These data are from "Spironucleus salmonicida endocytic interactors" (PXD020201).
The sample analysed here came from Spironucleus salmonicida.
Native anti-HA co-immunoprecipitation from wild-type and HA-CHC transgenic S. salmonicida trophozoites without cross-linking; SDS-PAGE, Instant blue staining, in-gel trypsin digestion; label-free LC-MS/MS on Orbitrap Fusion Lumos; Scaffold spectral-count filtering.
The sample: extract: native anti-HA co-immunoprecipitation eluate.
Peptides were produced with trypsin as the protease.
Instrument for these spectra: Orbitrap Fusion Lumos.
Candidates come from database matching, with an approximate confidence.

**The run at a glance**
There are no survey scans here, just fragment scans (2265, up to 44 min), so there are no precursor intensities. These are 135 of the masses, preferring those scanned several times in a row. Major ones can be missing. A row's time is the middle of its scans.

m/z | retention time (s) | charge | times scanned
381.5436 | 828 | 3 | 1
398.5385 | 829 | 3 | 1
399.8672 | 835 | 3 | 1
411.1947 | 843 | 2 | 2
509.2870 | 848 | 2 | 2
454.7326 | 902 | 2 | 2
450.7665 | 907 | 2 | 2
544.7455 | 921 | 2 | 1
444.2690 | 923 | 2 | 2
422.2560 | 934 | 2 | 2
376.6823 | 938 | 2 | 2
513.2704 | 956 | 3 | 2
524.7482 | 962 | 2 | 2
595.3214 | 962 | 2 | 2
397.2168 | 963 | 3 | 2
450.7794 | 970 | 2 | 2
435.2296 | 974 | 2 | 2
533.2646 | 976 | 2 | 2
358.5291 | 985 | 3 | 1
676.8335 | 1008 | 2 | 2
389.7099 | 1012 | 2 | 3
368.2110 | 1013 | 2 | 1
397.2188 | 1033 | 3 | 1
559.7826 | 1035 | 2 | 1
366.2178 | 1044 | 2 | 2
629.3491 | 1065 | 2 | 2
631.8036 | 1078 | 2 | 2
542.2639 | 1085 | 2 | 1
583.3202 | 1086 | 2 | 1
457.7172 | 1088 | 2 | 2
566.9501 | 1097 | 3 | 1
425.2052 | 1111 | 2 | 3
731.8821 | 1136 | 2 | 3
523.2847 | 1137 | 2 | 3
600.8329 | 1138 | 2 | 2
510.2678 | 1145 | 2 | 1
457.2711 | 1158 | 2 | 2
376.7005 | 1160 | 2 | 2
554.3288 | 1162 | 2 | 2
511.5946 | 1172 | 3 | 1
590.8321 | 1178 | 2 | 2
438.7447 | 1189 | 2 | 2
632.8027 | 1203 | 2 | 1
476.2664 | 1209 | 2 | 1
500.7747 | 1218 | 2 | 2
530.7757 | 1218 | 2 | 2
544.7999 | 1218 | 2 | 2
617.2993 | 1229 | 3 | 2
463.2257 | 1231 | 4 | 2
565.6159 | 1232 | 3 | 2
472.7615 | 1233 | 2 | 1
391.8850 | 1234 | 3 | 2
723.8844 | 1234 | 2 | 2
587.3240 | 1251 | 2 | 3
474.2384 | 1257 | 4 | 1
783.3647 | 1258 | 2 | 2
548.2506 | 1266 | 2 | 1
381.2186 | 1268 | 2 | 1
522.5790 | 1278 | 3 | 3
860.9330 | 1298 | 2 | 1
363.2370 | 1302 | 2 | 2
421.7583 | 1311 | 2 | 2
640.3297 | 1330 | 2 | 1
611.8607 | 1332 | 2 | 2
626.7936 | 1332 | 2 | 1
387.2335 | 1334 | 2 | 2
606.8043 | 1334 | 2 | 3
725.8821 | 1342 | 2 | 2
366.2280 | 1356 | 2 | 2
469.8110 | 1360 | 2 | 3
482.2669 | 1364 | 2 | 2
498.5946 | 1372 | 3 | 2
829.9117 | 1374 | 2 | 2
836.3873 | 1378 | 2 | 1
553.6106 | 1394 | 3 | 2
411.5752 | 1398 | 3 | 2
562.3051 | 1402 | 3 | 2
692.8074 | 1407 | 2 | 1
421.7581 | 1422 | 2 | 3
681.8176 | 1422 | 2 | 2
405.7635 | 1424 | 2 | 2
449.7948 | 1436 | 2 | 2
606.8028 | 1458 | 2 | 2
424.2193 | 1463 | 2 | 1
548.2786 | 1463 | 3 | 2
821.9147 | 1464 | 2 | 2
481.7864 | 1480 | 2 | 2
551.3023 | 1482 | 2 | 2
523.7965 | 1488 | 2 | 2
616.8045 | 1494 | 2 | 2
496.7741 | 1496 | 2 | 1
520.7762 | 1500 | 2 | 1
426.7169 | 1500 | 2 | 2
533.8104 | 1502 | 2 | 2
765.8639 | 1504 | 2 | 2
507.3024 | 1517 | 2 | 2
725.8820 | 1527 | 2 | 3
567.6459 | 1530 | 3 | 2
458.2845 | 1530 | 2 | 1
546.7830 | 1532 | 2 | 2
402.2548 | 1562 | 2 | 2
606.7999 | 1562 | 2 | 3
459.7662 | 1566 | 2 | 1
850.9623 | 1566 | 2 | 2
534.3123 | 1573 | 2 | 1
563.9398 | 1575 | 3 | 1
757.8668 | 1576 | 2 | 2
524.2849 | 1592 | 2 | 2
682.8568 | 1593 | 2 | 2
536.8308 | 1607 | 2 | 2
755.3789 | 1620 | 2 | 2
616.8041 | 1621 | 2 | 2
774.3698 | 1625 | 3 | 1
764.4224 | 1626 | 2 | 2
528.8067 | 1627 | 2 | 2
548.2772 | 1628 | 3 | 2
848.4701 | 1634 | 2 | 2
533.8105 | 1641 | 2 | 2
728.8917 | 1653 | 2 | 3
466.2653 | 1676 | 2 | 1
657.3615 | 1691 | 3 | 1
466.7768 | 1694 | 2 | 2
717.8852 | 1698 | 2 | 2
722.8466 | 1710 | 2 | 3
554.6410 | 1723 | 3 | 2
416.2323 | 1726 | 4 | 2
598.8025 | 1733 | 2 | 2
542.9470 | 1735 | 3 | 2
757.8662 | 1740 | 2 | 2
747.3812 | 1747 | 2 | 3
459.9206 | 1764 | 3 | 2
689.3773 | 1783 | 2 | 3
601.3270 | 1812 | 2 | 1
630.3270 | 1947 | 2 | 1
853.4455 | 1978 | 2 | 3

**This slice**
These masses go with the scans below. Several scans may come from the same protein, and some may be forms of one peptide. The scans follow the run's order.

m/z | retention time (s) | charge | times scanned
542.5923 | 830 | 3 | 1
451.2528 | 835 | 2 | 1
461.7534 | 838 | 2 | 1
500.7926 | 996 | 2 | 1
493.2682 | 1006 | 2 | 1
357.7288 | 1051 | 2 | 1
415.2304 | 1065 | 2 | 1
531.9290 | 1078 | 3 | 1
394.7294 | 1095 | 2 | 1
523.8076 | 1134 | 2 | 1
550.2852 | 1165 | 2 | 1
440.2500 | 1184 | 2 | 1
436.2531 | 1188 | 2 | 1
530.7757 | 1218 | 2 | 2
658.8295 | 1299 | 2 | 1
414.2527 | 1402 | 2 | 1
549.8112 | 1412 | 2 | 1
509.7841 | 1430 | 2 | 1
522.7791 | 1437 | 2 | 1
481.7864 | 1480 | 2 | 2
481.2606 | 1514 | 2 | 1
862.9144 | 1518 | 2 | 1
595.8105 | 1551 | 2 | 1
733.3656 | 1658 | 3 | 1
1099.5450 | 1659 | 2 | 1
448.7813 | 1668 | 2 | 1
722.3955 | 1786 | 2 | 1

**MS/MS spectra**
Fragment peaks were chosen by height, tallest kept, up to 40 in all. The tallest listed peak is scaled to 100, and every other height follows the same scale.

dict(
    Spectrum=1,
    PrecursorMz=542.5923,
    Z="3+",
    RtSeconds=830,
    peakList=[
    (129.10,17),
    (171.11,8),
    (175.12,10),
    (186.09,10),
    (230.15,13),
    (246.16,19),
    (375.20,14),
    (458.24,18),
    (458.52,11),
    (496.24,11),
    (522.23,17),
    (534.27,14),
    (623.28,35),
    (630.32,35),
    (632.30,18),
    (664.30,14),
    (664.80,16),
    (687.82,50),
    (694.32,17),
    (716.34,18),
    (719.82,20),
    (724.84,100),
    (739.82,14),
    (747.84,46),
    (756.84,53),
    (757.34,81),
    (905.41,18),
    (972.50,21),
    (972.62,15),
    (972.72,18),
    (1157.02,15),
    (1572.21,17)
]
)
Top candidate: LGQTKEQM(+15.99)ATM(+15.99)EAR
Estimated probability: 99%
Alternatives: nothing close
Annotated peaks:
  724.84 y13-CH4SO++
  757.34 y13++ 13C
  756.84 y13++
  747.84 y13-H2O++
  623.28 y5
  630.32 y6-CH4SO
  719.82 y12-NH3++
  246.16 y2
  458.24 y4-CH4SO
  905.41 y8-CH4SO
  632.30 y11-CH4SO++
  522.23 y4
  694.32 y6
  664.80 y11++ 13C
  664.30 y11++
  375.20 y3
  175.12 y1
  171.11 b2

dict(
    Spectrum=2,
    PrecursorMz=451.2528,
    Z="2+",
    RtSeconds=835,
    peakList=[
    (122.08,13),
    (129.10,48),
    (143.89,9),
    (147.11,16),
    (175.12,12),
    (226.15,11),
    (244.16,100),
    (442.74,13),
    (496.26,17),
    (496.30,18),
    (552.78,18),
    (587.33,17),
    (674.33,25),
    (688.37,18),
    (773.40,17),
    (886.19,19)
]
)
Top candidate: KVEDSVPK
Estimated probability: 90%
Alternatives: nothing close
Annotated peaks:
  244.16 y2
  129.10 y1-H2O
  674.33 y6
  773.40 y7
  147.11 y1
  442.74 p-NH3++
  226.15 y2-H2O

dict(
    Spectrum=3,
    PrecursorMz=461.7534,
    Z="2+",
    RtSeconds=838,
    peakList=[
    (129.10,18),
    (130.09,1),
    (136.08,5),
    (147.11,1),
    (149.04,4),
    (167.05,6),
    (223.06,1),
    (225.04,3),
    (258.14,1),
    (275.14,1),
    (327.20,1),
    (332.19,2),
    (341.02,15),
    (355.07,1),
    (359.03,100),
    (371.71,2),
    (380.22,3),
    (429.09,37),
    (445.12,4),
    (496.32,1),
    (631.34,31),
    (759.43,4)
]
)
Top candidate: YKGLEGQK
Estimated probability: 98%
Alternatives: nothing close
Annotated peaks:
  631.34 y6
  129.10 y1-H2O
  136.08 Imm-Y
  759.43 y7
  380.22 y7++
  332.19 y3
  371.71 y7-NH3++
  147.11 y1
  275.14 b2-NH3
  258.14 y2-NH3
  130.09 y1-NH3

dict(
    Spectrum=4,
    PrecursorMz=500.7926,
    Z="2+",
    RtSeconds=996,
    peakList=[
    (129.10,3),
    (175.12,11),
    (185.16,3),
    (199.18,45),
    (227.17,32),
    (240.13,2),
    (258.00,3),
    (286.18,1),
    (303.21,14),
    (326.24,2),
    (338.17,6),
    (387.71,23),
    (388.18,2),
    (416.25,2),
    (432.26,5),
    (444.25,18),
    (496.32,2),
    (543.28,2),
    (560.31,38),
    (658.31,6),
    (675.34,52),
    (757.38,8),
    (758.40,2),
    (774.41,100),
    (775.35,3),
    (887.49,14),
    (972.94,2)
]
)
Top candidate: LLVDQEKR
Estimated probability: 99%
Alternatives: nothing close
Annotated peaks:
  774.41 y6
  675.34 y5
  199.18 a2
  560.31 y4
  227.17 b2
  387.71 y6++
  444.25 y7++
  303.21 y2
  887.49 y7
  175.12 y1
  757.38 y6-NH3
  338.17 y5++
  658.31 y5-NH3
  432.26 y3
  326.24 b3
  543.28 y4-NH3
  286.18 y2-NH3

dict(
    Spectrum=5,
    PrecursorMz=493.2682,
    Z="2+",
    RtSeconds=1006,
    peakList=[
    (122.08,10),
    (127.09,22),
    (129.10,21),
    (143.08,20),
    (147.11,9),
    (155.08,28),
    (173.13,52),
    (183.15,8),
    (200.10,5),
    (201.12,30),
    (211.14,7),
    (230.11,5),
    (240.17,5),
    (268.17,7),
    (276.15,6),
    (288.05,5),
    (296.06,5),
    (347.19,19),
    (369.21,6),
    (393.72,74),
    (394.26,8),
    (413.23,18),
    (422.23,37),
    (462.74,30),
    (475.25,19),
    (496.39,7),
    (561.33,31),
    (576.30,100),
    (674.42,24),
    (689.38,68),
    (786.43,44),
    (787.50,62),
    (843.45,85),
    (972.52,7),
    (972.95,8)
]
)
Top candidate: AAGPLTQAEK
Estimated probability: 99%
Alternatives: nothing close
Annotated peaks:
  576.30 y5
  843.45 y8
  393.72 y7++
  689.38 y6
  786.43 y7
  422.23 y8++
  155.08 internal GP
  127.09 internal GP-CO
  129.10 y1-H2O
  143.08 b2
  347.19 y3
  475.25 y4
  413.23 y8-H2O++
  147.11 y1
  183.15 internal PL-CO
  211.14 internal PL
  268.17 internal GPL
  276.15 y2
  369.21 internal GPLT
  200.10 b3
  230.11 internal TQ

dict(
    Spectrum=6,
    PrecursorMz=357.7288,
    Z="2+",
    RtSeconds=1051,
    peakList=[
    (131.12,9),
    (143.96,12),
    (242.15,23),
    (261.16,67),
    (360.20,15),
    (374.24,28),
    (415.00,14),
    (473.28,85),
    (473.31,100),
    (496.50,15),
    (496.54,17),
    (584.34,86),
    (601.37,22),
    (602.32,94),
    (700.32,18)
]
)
Top candidate: ALGVINK
Estimated probability: 45%
Alternatives: none of these (55%)
Annotated peaks:
  473.31 y4
  261.16 y2
  374.24 y3
  242.15 b3

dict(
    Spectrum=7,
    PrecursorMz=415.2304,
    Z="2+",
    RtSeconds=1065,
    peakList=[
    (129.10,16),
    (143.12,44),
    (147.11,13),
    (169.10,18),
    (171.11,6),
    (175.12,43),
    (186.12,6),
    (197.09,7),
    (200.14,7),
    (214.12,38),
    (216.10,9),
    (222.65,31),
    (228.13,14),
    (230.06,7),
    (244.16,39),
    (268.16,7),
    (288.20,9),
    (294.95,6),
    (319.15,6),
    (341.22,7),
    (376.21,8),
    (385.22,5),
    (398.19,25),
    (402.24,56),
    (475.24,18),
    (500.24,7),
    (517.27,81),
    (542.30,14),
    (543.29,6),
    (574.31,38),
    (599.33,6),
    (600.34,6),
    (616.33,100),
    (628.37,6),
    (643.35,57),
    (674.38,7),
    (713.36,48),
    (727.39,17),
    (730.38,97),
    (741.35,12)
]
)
Top candidate: VNVDNIR
Estimated probability: 99%
Alternatives: nothing close
Annotated peaks:
  616.33 y5
  730.38 y6
  517.27 y4
  402.24 y3
  713.36 y6-NH3
  175.12 y1
  214.12 b2
  228.13 internal NI
  288.20 y2
  500.24 y4-NH3
  200.14 internal NI-CO
  197.09 b2-NH3
  186.12 a2
  385.22 y3-NH3

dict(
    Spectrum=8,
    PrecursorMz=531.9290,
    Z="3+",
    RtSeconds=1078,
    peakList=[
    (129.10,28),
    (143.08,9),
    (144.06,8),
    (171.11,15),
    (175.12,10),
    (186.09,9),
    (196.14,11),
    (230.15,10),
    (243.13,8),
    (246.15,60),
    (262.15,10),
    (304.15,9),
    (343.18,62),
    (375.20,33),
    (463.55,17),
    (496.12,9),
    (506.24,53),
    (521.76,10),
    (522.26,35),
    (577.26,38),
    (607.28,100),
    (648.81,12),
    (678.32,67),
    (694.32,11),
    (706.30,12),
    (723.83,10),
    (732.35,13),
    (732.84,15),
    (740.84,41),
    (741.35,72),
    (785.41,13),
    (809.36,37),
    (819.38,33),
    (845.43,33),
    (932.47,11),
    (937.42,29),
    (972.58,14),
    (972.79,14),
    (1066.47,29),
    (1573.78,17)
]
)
Against scan 1, this peptide measures about 31.99 Da lighter. Recurring here: that scan's b2, y1, y2 and y3. Shifted by that mass, divided by the ion's charge: scan 1's y13++ to 740.84.
Top candidate: LGQTKEQMATMEAR
Estimated probability: 99%
Alternatives: nothing close
Annotated peaks:
  607.28 y5
  741.35 y13++ 13C
  678.32 y6
  246.15 y2
  506.24 y4
  740.84 y13++
  809.36 y7
  375.20 y3
  937.42 y8
  1066.47 y9
  171.11 b2
  785.41 b7
  175.12 y1
  230.15 internal TK
  304.15 y5++
  186.09 internal GQ

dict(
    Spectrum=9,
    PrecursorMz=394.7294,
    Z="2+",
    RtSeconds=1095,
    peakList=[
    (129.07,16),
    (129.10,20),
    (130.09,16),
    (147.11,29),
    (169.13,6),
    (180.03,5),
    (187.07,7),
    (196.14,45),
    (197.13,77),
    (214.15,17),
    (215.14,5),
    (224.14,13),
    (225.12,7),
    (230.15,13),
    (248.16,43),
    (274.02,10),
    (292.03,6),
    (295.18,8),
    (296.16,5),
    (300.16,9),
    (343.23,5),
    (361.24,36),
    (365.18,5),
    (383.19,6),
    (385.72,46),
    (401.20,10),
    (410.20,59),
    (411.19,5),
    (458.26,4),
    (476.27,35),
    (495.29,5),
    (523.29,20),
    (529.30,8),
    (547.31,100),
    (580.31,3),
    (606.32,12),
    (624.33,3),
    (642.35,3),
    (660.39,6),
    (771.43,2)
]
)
Top candidate: QIADLTK
Estimated probability: 99%
Alternatives: nothing close
Annotated peaks:
  547.31 y5
  197.13 internal LT-H2O
  410.20 b4-H2O
  385.72 p-H2O++
  248.16 y2
  361.24 y3
  476.27 y4
  147.11 y1
  523.29 b5-H2O
  129.10 y1-H2O
  214.15 a2
  130.09 y1-NH3
  224.14 b2-H2O
  230.15 y2-H2O
  401.20 internal ADLT
  300.16 internal IAD
  295.18 b3-H2O
  529.30 y5-H2O
  187.07 internal AD
  225.12 b2-NH3
  660.39 y6
  411.19 b4-NH3
  343.23 y3-H2O
  296.16 b3-NH3
  215.14 internal LT
  458.26 y4-H2O
  624.33 b6-H2O
  642.35 b6

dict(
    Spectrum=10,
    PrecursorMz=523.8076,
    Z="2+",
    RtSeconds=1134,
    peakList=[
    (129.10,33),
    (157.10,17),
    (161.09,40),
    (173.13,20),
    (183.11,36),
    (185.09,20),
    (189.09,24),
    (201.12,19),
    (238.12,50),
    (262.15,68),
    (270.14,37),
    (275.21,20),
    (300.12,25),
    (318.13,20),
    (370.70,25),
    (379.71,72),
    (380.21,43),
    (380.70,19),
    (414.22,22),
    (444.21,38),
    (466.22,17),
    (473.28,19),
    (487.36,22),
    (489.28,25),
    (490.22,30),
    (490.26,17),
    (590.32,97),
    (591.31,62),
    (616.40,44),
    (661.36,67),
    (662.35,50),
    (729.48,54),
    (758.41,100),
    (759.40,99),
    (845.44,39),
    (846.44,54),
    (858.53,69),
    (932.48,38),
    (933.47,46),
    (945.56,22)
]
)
Top candidate: TSEIEVLKK
Estimated probability: 99%
Alternatives: nothing close
Annotated peaks:
  858.53 y7
  729.48 y6
  616.40 y5
  161.09 a2
  129.10 y1-H2O
  300.12 b3-H2O
  189.09 b2
  945.56 y8
  487.36 y4
  275.21 y2
  318.13 b3
  473.28 y8++
Another precursor seems to contribute: LSSPATLNSR, 2+, precursor 523.29. Ions: b2 201.12, y2 262.15, y4 489.28, y5 590.32, y6 661.36, y7 758.41, y8 845.44, y9 932.48

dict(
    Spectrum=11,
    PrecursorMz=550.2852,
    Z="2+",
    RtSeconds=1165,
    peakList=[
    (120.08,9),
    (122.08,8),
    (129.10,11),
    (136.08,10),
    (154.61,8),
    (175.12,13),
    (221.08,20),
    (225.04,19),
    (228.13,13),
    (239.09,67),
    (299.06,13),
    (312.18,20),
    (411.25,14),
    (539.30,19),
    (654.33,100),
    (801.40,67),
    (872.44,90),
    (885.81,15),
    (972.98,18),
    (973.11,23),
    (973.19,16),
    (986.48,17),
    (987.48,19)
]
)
Top candidate: LNAFDQVHR
Estimated probability: 99%
Alternatives: nothing close
Annotated peaks:
  654.33 y5
  872.44 y7
  801.40 y6
  312.18 y2
  539.30 y4
  987.48 y8 13C
  986.48 y8
  411.25 y3
  228.13 b2
  175.12 y1
  120.08 Imm-F

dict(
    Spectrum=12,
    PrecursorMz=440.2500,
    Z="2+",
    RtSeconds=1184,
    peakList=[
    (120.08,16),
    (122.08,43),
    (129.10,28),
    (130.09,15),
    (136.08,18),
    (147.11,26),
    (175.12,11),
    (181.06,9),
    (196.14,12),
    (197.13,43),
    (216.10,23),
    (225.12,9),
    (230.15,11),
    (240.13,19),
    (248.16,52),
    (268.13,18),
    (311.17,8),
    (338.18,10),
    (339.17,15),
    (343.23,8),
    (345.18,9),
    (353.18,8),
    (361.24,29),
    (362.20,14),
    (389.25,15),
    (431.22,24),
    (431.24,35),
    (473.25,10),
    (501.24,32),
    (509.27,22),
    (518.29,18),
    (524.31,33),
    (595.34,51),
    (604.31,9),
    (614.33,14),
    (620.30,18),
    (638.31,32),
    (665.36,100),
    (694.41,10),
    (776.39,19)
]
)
Top candidate: QGVAYLTK
Estimated probability: 99%
Alternatives: nothing close
Annotated peaks:
  248.16 y2
  595.34 y5
  431.24 p-H2O++
  524.31 y4
  501.24 b5-H2O
  361.24 y3
  129.10 y1-H2O
  147.11 y1
  268.13 b3-NH3
  136.08 Imm-Y
  130.09 y1-NH3
  339.17 b4-NH3
  614.33 b6-H2O
  230.15 y2-H2O
  338.18 b4-H2O
  694.41 y6
  343.23 y3-H2O

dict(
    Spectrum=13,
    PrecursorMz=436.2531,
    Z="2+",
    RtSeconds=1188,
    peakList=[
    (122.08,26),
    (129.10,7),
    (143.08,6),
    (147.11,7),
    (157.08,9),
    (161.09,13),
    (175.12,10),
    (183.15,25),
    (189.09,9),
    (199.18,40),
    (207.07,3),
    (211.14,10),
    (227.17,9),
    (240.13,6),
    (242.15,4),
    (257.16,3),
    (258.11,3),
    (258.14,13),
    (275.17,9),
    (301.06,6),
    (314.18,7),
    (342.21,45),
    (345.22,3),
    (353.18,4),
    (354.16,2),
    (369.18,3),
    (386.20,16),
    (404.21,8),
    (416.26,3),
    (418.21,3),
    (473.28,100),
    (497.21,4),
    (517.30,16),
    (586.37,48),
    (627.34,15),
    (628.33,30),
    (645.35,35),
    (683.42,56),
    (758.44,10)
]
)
Top candidate: STPLGAVAR
Estimated probability: 99%
Alternatives: nothing close
Annotated peaks:
  473.28 y5
  683.42 y7
  586.37 y6
  342.21 y7++
  183.15 internal PL-CO
  258.14 a3
  161.09 a2
  175.12 y1
  211.14 internal PL
  189.09 b2
  242.15 internal LGA
  416.26 y4
  345.22 y3

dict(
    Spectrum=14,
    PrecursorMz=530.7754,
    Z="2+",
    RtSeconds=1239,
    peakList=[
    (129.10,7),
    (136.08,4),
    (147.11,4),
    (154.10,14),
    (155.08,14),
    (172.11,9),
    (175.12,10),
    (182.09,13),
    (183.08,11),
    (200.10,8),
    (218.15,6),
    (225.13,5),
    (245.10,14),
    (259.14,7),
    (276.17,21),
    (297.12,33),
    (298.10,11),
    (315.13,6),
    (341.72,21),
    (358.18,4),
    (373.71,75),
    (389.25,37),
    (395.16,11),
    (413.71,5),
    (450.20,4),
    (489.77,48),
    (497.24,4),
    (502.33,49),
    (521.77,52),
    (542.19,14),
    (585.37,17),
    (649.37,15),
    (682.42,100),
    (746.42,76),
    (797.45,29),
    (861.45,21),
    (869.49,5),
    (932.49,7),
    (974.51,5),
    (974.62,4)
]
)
Top candidate: QADPM(+15.99)LLTR
Estimated probability: 99%
Alternatives: nothing close
Annotated peaks:
  682.42 y6-CH4SO
  746.42 y6
  373.71 y6++
  521.77 p-H2O++
  502.33 y4
  389.25 y3
  297.12 b3-H2O
  797.45 y7-CH4SO
  276.17 y2
  341.72 y6-CH4SO++
  861.45 y7
  585.37 y5-CH4SO
  649.37 y5
  542.19 b5-NH3
  245.10 internal PM(+15.99)
  182.09 b2-H2O
  183.08 b2-NH3
  298.10 b3-NH3
  395.16 b4-NH3
  175.12 y1
  172.11 a2
  200.10 b2
  932.49 y8
  259.14 y2-NH3
  315.13 b3
  358.18 internal PM(+15.99)L

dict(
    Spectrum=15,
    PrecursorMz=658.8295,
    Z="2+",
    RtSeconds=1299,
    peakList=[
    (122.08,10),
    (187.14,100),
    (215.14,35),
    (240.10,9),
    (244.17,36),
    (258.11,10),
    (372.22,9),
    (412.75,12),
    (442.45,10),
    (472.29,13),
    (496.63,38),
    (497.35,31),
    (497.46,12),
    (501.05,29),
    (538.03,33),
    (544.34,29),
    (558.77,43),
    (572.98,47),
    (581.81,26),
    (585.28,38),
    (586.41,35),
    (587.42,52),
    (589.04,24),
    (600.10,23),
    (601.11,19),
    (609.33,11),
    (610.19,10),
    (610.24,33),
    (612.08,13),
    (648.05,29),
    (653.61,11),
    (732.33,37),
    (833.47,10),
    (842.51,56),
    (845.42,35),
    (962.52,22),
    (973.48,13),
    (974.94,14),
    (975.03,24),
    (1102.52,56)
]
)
Top candidate: TIEQLNENMPK
Estimated probability: 99%
Alternatives: nothing close
Annotated peaks:
  187.14 a2
  1102.52 y9
  732.33 y6
  244.17 y2
  845.42 y7
  215.14 b2
  973.48 y8

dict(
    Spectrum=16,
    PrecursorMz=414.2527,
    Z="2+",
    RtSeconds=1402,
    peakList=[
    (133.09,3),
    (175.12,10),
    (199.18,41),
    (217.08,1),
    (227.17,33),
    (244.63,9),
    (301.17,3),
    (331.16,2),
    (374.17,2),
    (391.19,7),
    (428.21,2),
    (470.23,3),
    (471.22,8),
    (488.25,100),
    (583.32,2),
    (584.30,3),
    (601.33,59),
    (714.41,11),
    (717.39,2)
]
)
Top candidate: LLLPSER
Estimated probability: 99%
Alternatives: nothing close
Annotated peaks:
  488.25 y4
  601.33 y5
  199.18 a2
  227.17 b2
  714.41 y6
  175.12 y1
  244.63 y4++
  471.22 y4-NH3
  391.19 y3
  470.23 y4-H2O
  584.30 y5-NH3
  301.17 y5++
  583.32 y5-H2O
  374.17 y3-NH3
  217.08 internal SE

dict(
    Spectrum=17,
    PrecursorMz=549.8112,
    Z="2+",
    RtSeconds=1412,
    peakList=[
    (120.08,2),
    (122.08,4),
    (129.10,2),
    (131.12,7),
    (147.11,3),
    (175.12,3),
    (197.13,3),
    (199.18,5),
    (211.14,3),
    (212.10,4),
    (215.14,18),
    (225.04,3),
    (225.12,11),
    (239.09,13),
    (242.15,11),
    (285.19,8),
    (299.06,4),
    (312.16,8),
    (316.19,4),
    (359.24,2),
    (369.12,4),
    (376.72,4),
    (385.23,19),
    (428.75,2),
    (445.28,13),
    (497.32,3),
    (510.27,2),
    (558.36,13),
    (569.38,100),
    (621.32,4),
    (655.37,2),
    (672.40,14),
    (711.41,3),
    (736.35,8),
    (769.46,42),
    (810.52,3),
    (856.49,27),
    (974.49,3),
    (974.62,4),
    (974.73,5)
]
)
Top candidate: ELSPNLGQIK
Estimated probability: 99%
Alternatives: nothing close
Annotated peaks:
  769.46 y7
  856.49 y8
  385.23 y7++
  215.14 a2
  672.40 y6
  445.28 y4
  558.36 y5
  242.15 internal QI
  225.12 b2-H2O
  312.16 b3-H2O
  212.10 internal PN
  376.72 y7-NH3++
  147.11 y1
  655.37 y6-NH3
  428.75 y8++
  129.10 y1-H2O
  510.27 internal PNLGQ

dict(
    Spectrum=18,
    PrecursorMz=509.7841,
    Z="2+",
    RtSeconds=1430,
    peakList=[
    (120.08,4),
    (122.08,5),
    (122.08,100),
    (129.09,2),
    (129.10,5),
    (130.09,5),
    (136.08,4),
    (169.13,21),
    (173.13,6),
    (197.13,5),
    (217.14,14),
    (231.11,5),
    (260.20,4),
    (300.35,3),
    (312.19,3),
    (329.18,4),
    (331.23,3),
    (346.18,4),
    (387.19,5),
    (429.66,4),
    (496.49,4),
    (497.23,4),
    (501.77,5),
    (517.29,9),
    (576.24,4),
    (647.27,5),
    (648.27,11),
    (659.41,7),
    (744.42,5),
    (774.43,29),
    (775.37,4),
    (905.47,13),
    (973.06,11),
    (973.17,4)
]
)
Top candidate: LMDASAVALK
Estimated probability: 99%
Alternatives: nothing close
Annotated peaks:
  774.43 y8
  217.14 a2
  905.47 y9
  659.41 y7
  129.10 y1-H2O
  130.09 y1-NH3
  260.20 y2
  329.18 internal ASAV
  331.23 y3

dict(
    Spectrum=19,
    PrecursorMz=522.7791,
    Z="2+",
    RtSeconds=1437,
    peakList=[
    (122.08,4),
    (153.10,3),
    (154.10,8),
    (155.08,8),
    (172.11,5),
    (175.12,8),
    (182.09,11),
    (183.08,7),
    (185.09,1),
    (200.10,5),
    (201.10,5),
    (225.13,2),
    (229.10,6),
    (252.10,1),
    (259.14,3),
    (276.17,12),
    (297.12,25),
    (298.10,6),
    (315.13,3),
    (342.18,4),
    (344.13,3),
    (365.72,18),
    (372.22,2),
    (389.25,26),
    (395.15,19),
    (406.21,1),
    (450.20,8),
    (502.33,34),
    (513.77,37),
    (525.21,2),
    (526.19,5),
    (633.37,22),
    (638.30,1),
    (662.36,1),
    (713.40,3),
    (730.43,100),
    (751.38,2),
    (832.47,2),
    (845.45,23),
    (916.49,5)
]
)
Against scan 14, this peptide measures about 15.99 Da lighter. The peaks in common include that scan's b2, b3, y1, y2, y3 and y4. Shifted by that mass, divided by the ion's charge: that scan's y5 to 633.37, y6 to 730.43, y6++ to 365.72, y7 to 845.45, y8 to 916.49.
Top candidate: QADPMLLTR
Estimated probability: 99%
Alternatives: nothing close
Annotated peaks:
  730.43 y6
  513.77 p-H2O++
  502.33 y4
  389.25 y3
  297.12 b3-H2O
  845.45 y7
  633.37 y5
  395.15 b4-NH3
  365.72 y6++
  276.17 y2
  182.09 b2-H2O
  175.12 y1
  183.08 b2-NH3
  298.10 b3-NH3
  229.10 internal PM
  172.11 a2
  916.49 y8
  201.10 internal PM-CO
  526.19 b5-NH3
  200.10 b2
  342.18 internal PML
  259.14 y2-NH3
  315.13 b3
  344.13 internal DPM
  713.40 y6-NH3
  525.21 b5-H2O
  751.38 b7-H2O
  372.22 y3-NH3
  638.30 b6-H2O

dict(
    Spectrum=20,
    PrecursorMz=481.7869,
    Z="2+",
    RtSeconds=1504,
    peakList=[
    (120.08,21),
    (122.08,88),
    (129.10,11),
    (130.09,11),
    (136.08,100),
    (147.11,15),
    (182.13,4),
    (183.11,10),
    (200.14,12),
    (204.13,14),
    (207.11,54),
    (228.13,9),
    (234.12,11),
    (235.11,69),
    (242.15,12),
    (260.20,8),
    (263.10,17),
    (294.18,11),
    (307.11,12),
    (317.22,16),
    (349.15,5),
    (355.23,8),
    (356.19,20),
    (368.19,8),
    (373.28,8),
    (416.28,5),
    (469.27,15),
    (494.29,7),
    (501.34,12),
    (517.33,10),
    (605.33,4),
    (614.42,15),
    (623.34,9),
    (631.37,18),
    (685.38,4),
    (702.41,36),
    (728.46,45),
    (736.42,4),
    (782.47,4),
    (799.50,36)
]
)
Top candidate: YANIQLIK
Estimated probability: 99%
Alternatives: nothing close
Annotated peaks:
  136.08 Imm-Y
  235.11 b2
  207.11 a2
  728.46 y6
  799.50 y7
  356.19 internal NIQ
  147.11 y1
  469.27 internal NIQL
  614.42 y5
  242.15 internal IQ
  200.14 internal NI-CO
  501.34 y4
  129.10 y1-H2O
  130.09 y1-NH3
  228.13 internal NI
  260.20 y2
  355.23 internal IQL
  373.28 y3
  349.15 b3
  782.47 y7-NH3

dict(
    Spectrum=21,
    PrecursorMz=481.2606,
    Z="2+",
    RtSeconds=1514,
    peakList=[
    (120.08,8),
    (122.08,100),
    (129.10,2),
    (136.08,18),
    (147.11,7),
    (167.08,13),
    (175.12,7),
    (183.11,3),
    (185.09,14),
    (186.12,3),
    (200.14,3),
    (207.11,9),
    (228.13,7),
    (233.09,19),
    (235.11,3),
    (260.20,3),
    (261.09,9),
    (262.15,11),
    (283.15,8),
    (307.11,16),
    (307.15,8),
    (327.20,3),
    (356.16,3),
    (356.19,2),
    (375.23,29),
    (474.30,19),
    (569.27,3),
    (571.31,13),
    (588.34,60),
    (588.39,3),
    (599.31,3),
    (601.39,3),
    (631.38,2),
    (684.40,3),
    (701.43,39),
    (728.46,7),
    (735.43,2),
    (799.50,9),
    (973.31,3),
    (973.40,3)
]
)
Top candidate: EMINVLSR
Estimated probability: 99%
Alternatives: nothing close
Annotated peaks:
  588.34 y5
  701.43 y6
  375.23 y3
  233.09 a2
  474.30 y4
  571.31 y5-NH3
  262.15 y2
  261.09 b2
  228.13 internal IN
  175.12 y1
  569.27 b5-H2O
  200.14 internal IN-CO
  684.40 y6-NH3
  327.20 internal INV
  356.16 b3-H2O

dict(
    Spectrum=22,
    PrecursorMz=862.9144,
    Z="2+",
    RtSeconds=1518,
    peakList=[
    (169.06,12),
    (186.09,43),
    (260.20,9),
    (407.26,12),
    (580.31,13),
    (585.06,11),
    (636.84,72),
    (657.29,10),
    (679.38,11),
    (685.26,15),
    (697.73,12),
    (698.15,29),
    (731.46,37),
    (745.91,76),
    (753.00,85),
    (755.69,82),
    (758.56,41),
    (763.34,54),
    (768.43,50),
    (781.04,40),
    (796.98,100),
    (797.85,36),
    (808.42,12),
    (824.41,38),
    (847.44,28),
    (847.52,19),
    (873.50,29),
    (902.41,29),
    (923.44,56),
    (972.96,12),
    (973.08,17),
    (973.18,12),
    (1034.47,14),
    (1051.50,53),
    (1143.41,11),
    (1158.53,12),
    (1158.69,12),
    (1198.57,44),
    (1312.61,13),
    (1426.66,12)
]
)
Top candidate: GQLNNFQDENSAFIK
Estimated probability: 99%
Alternatives: nothing close
Annotated peaks:
  923.44 y8
  1051.50 y9
  1198.57 y10
  186.09 b2
  1034.47 y9-NH3
  1312.61 y11
  1426.66 y12
  808.42 y7
  407.26 y3
  169.06 b2-NH3
  679.38 y6
  657.29 b6-NH3
  260.20 y2

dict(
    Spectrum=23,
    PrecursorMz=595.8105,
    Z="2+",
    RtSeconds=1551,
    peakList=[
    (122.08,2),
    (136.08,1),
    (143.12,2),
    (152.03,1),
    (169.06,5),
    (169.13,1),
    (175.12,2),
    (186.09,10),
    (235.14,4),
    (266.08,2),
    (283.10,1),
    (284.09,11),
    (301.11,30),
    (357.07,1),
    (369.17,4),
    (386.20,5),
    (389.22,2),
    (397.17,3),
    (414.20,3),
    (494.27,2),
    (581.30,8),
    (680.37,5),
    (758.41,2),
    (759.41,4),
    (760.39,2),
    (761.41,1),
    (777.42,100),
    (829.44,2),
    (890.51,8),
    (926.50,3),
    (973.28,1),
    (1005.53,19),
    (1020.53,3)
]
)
Top candidate: GQDLPVSAFTR
Estimated probability: 99%
Alternatives: nothing close
Annotated peaks:
  777.42 y7
  301.11 b3
  1005.53 y9
  284.09 b3-NH3
  186.09 b2
  581.30 y5
  890.51 y8
  169.06 b2-NH3
  386.20 a4
  680.37 y6
  759.41 y7-H2O
  414.20 b4
  397.17 b4-NH3
  175.12 y1
  389.22 y7++
  494.27 y4
  760.39 y7-NH3
  283.10 b3-H2O

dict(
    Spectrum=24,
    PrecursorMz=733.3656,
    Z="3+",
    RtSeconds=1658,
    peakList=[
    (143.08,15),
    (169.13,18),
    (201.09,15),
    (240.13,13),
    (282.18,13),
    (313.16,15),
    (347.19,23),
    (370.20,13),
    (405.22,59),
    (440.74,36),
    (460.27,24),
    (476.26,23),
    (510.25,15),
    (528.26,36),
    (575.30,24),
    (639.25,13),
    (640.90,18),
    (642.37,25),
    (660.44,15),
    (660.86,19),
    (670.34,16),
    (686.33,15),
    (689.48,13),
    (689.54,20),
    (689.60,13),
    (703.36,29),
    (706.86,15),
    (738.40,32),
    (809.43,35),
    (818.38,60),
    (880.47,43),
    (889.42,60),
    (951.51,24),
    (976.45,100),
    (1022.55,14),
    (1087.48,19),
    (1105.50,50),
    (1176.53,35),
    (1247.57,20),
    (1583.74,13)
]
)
Top candidate: AAPVTTEPLAAAESADQDLAEK
Estimated probability: 99%
Alternatives: nothing close
Annotated peaks:
  976.45 y9
  818.38 y7
  889.42 y8
  1105.50 y10
  880.47 b9
  528.26 internal PVTTE
  1176.53 y11
  703.36 y6
  575.30 y5
  951.51 b10
  460.27 y4
  347.19 y3
  1247.57 y12
  1087.48 y10-H2O
  670.34 b7
  686.33 y6-NH3
  143.08 b2
  201.09 internal AE
  1022.55 b11
  282.18 internal PLA
  240.13 b3

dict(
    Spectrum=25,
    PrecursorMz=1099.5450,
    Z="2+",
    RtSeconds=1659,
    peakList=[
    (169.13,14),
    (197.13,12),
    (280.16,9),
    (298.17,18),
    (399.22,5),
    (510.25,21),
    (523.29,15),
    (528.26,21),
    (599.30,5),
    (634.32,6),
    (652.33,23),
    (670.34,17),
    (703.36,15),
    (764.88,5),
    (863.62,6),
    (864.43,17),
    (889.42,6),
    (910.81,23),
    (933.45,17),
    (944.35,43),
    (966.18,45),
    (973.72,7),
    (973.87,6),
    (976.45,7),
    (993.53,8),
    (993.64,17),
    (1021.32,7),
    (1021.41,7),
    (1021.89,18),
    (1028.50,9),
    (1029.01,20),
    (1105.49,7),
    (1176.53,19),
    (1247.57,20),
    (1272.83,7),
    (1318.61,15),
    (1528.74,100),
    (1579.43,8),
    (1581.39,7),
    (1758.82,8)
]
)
Same neutral mass as scan 24, in a different charge state and at about the same time. Shared peaks include that scan's b7, y6, y8, y9, y10, y11 and y12.
Top candidate: AAPVTTEPLAAAESADQDLAEK
Estimated probability: 90%
Alternatives: nothing close
Annotated peaks:
  1528.74 y15
  652.33 b7-H2O
  528.26 internal PVTTE
  1247.57 y12
  1029.01 y20++ 13C
  1176.53 y11
  298.17 internal PVT
  670.34 b7
  523.29 b6-H2O
  1318.61 y13
  703.36 y6
  169.13 internal PV-CO
  197.13 internal PV
  280.16 internal PVT-H2O
  1028.50 y20++
  1758.82 y17
  976.45 y9
  1105.49 y10
  889.42 y8
  764.88 y15++
  399.22 internal PVTT

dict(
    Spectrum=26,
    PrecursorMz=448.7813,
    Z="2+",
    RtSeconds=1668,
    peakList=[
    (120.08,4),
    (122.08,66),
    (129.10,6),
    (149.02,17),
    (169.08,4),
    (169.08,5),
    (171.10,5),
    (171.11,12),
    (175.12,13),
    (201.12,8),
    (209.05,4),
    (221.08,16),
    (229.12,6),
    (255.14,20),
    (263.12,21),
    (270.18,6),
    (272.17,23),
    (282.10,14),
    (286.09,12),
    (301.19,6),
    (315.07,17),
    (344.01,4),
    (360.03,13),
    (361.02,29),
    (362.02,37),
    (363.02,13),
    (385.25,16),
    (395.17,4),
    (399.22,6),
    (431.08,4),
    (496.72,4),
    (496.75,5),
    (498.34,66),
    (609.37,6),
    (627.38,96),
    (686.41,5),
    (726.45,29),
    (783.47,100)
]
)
Top candidate: LGVELIPR
Estimated probability: 99%
Alternatives: nothing close
Annotated peaks:
  783.47 y7
  627.38 y5
  498.34 y4
  726.45 y6
  272.17 y2
  255.14 y2-NH3
  385.25 y3
  175.12 y1
  171.11 b2
  201.12 internal VE-CO
  270.18 b3
  399.22 b4
  229.12 internal VE
  609.37 y5-H2O

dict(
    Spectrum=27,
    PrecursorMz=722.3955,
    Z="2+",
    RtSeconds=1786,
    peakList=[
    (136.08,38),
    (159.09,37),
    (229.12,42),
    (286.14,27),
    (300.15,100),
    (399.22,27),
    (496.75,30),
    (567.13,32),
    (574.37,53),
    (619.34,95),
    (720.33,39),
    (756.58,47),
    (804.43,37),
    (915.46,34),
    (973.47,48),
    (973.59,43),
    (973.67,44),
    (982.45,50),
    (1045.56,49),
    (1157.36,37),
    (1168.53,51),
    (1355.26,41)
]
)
Top candidate: IDAVLQNAPDFIK
Estimated probability: 90%
Alternatives: nothing close
Annotated peaks:
  300.15 b3
  619.34 y5
  1045.56 y9
  229.12 b2
  804.43 y7
  915.46 y8-NH3
  399.22 b4
  286.14 internal DAV

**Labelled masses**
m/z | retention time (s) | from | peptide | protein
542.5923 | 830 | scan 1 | LGQTKEQM(+15.99)ATM(+15.99)EAR | Ankyrin repeat-containing protein (A0A9P8S264)
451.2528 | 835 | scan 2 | KVEDSVPK | Dynamin (V6LP58)
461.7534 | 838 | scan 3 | YKGLEGQK | Pyruvate-flavodoxin oxidoreductase 3 (K7REL0)
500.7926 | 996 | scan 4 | LLVDQEKR | Ankyrin repeat-containing protein (A0A9P8S264)
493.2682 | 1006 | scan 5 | AAGPLTQAEK | Dynamin (V6LP58)
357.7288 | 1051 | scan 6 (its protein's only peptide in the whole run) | ALGVINK (only a guess) | E2F/DP family winged-helix DNA-binding domain-containing protein (V6LUV4), if the peptide is right (rests on one peptide)
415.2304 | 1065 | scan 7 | VNVDNIR | Uncharacterized protein (A0A9P8S281)
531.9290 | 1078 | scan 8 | LGQTKEQMATMEAR | Ankyrin repeat-containing protein (A0A9P8S264)
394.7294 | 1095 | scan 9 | QIADLTK | Ankyrin repeat-containing protein (A0A9P8S264)
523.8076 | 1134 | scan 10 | TSEIEVLKK | Ankyrin repeat-containing protein (A0A9P8S264)
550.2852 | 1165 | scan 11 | LNAFDQVHR | Pyruvate-flavodoxin oxidoreductase 3 (K7REL0)
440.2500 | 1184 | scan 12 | QGVAYLTK | Dynamin (V6LP58)
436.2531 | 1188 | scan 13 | STPLGAVAR | Pyruvate-flavodoxin oxidoreductase 3 (K7REL0)
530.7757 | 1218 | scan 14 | QADPM(+15.99)LLTR | Ankyrin repeat-containing protein (A0A9P8S264)
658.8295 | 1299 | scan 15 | TIEQLNENMPK | Pyruvate-flavodoxin oxidoreductase 3 (K7REL0)
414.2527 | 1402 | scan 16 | LLLPSER | Ankyrin repeat-containing protein (A0A9P8S264)
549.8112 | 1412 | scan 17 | ELSPNLGQIK | Uncharacterized protein (A0A9P8S281)
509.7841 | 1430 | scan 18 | LMDASAVALK | Pyruvate-flavodoxin oxidoreductase 3 (K7REL0)
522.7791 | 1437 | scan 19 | QADPMLLTR | Ankyrin repeat-containing protein (A0A9P8S264)
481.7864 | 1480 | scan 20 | YANIQLIK | Uncharacterized protein (A0A9P8S281)
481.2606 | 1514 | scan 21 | EMINVLSR | Dynamin (V6LP58)
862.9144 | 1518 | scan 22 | GQLNNFQDENSAFIK | Ankyrin repeat-containing protein (A0A9P8S264)
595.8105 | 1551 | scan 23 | GQDLPVSAFTR | Pyruvate-flavodoxin oxidoreductase 3 (K7REL0)
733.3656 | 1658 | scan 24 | AAPVTTEPLAAAESADQDLAEK | Ankyrin repeat-containing protein (A0A9P8S264)
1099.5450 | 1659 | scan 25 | AAPVTTEPLAAAESADQDLAEK | Ankyrin repeat-containing protein (A0A9P8S264)
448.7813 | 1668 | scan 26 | LGVELIPR | Dynamin (V6LP58)
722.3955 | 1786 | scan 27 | IDAVLQNAPDFIK | Pyruvate-flavodoxin oxidoreductase 3 (K7REL0)

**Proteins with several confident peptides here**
- Scans 1, 4, 8, 9, 10, 14, 16, 19, 22, 24 and 25: 8 peptides of Ankyrin repeat-containing protein (SS50377_20800, A0A9P8S264). These scans cover residues 54-60, 158-172, 259-266, 392-405, 439-447, 619-627, 697-703 and 738-759 of its 5176 residues.
- Scans 2, 5, 12, 21 and 26: 5 peptides of Dynamin (SS50377_14011, V6LP58). These scans cover residues 285-292, 627-644, 656-663 and 710-717 of its 746 residues.
- Scans 3, 11, 13, 15, 18, 23 and 27: 7 peptides of Pyruvate-flavodoxin oxidoreductase 3 (SS50377_15961, K7REL0). These scans cover residues 45-53, 518-528, 543-552, 641-653, 664-674, 1027-1035 and 1178-1185 of its 1185 residues.
- Scans 7, 17 and 20: 3 peptides of Uncharacterized protein (SS50377_21171, A0A9P8S281). These scans cover residues 272-281, 629-635 and 1052-1059 of its 1684 residues.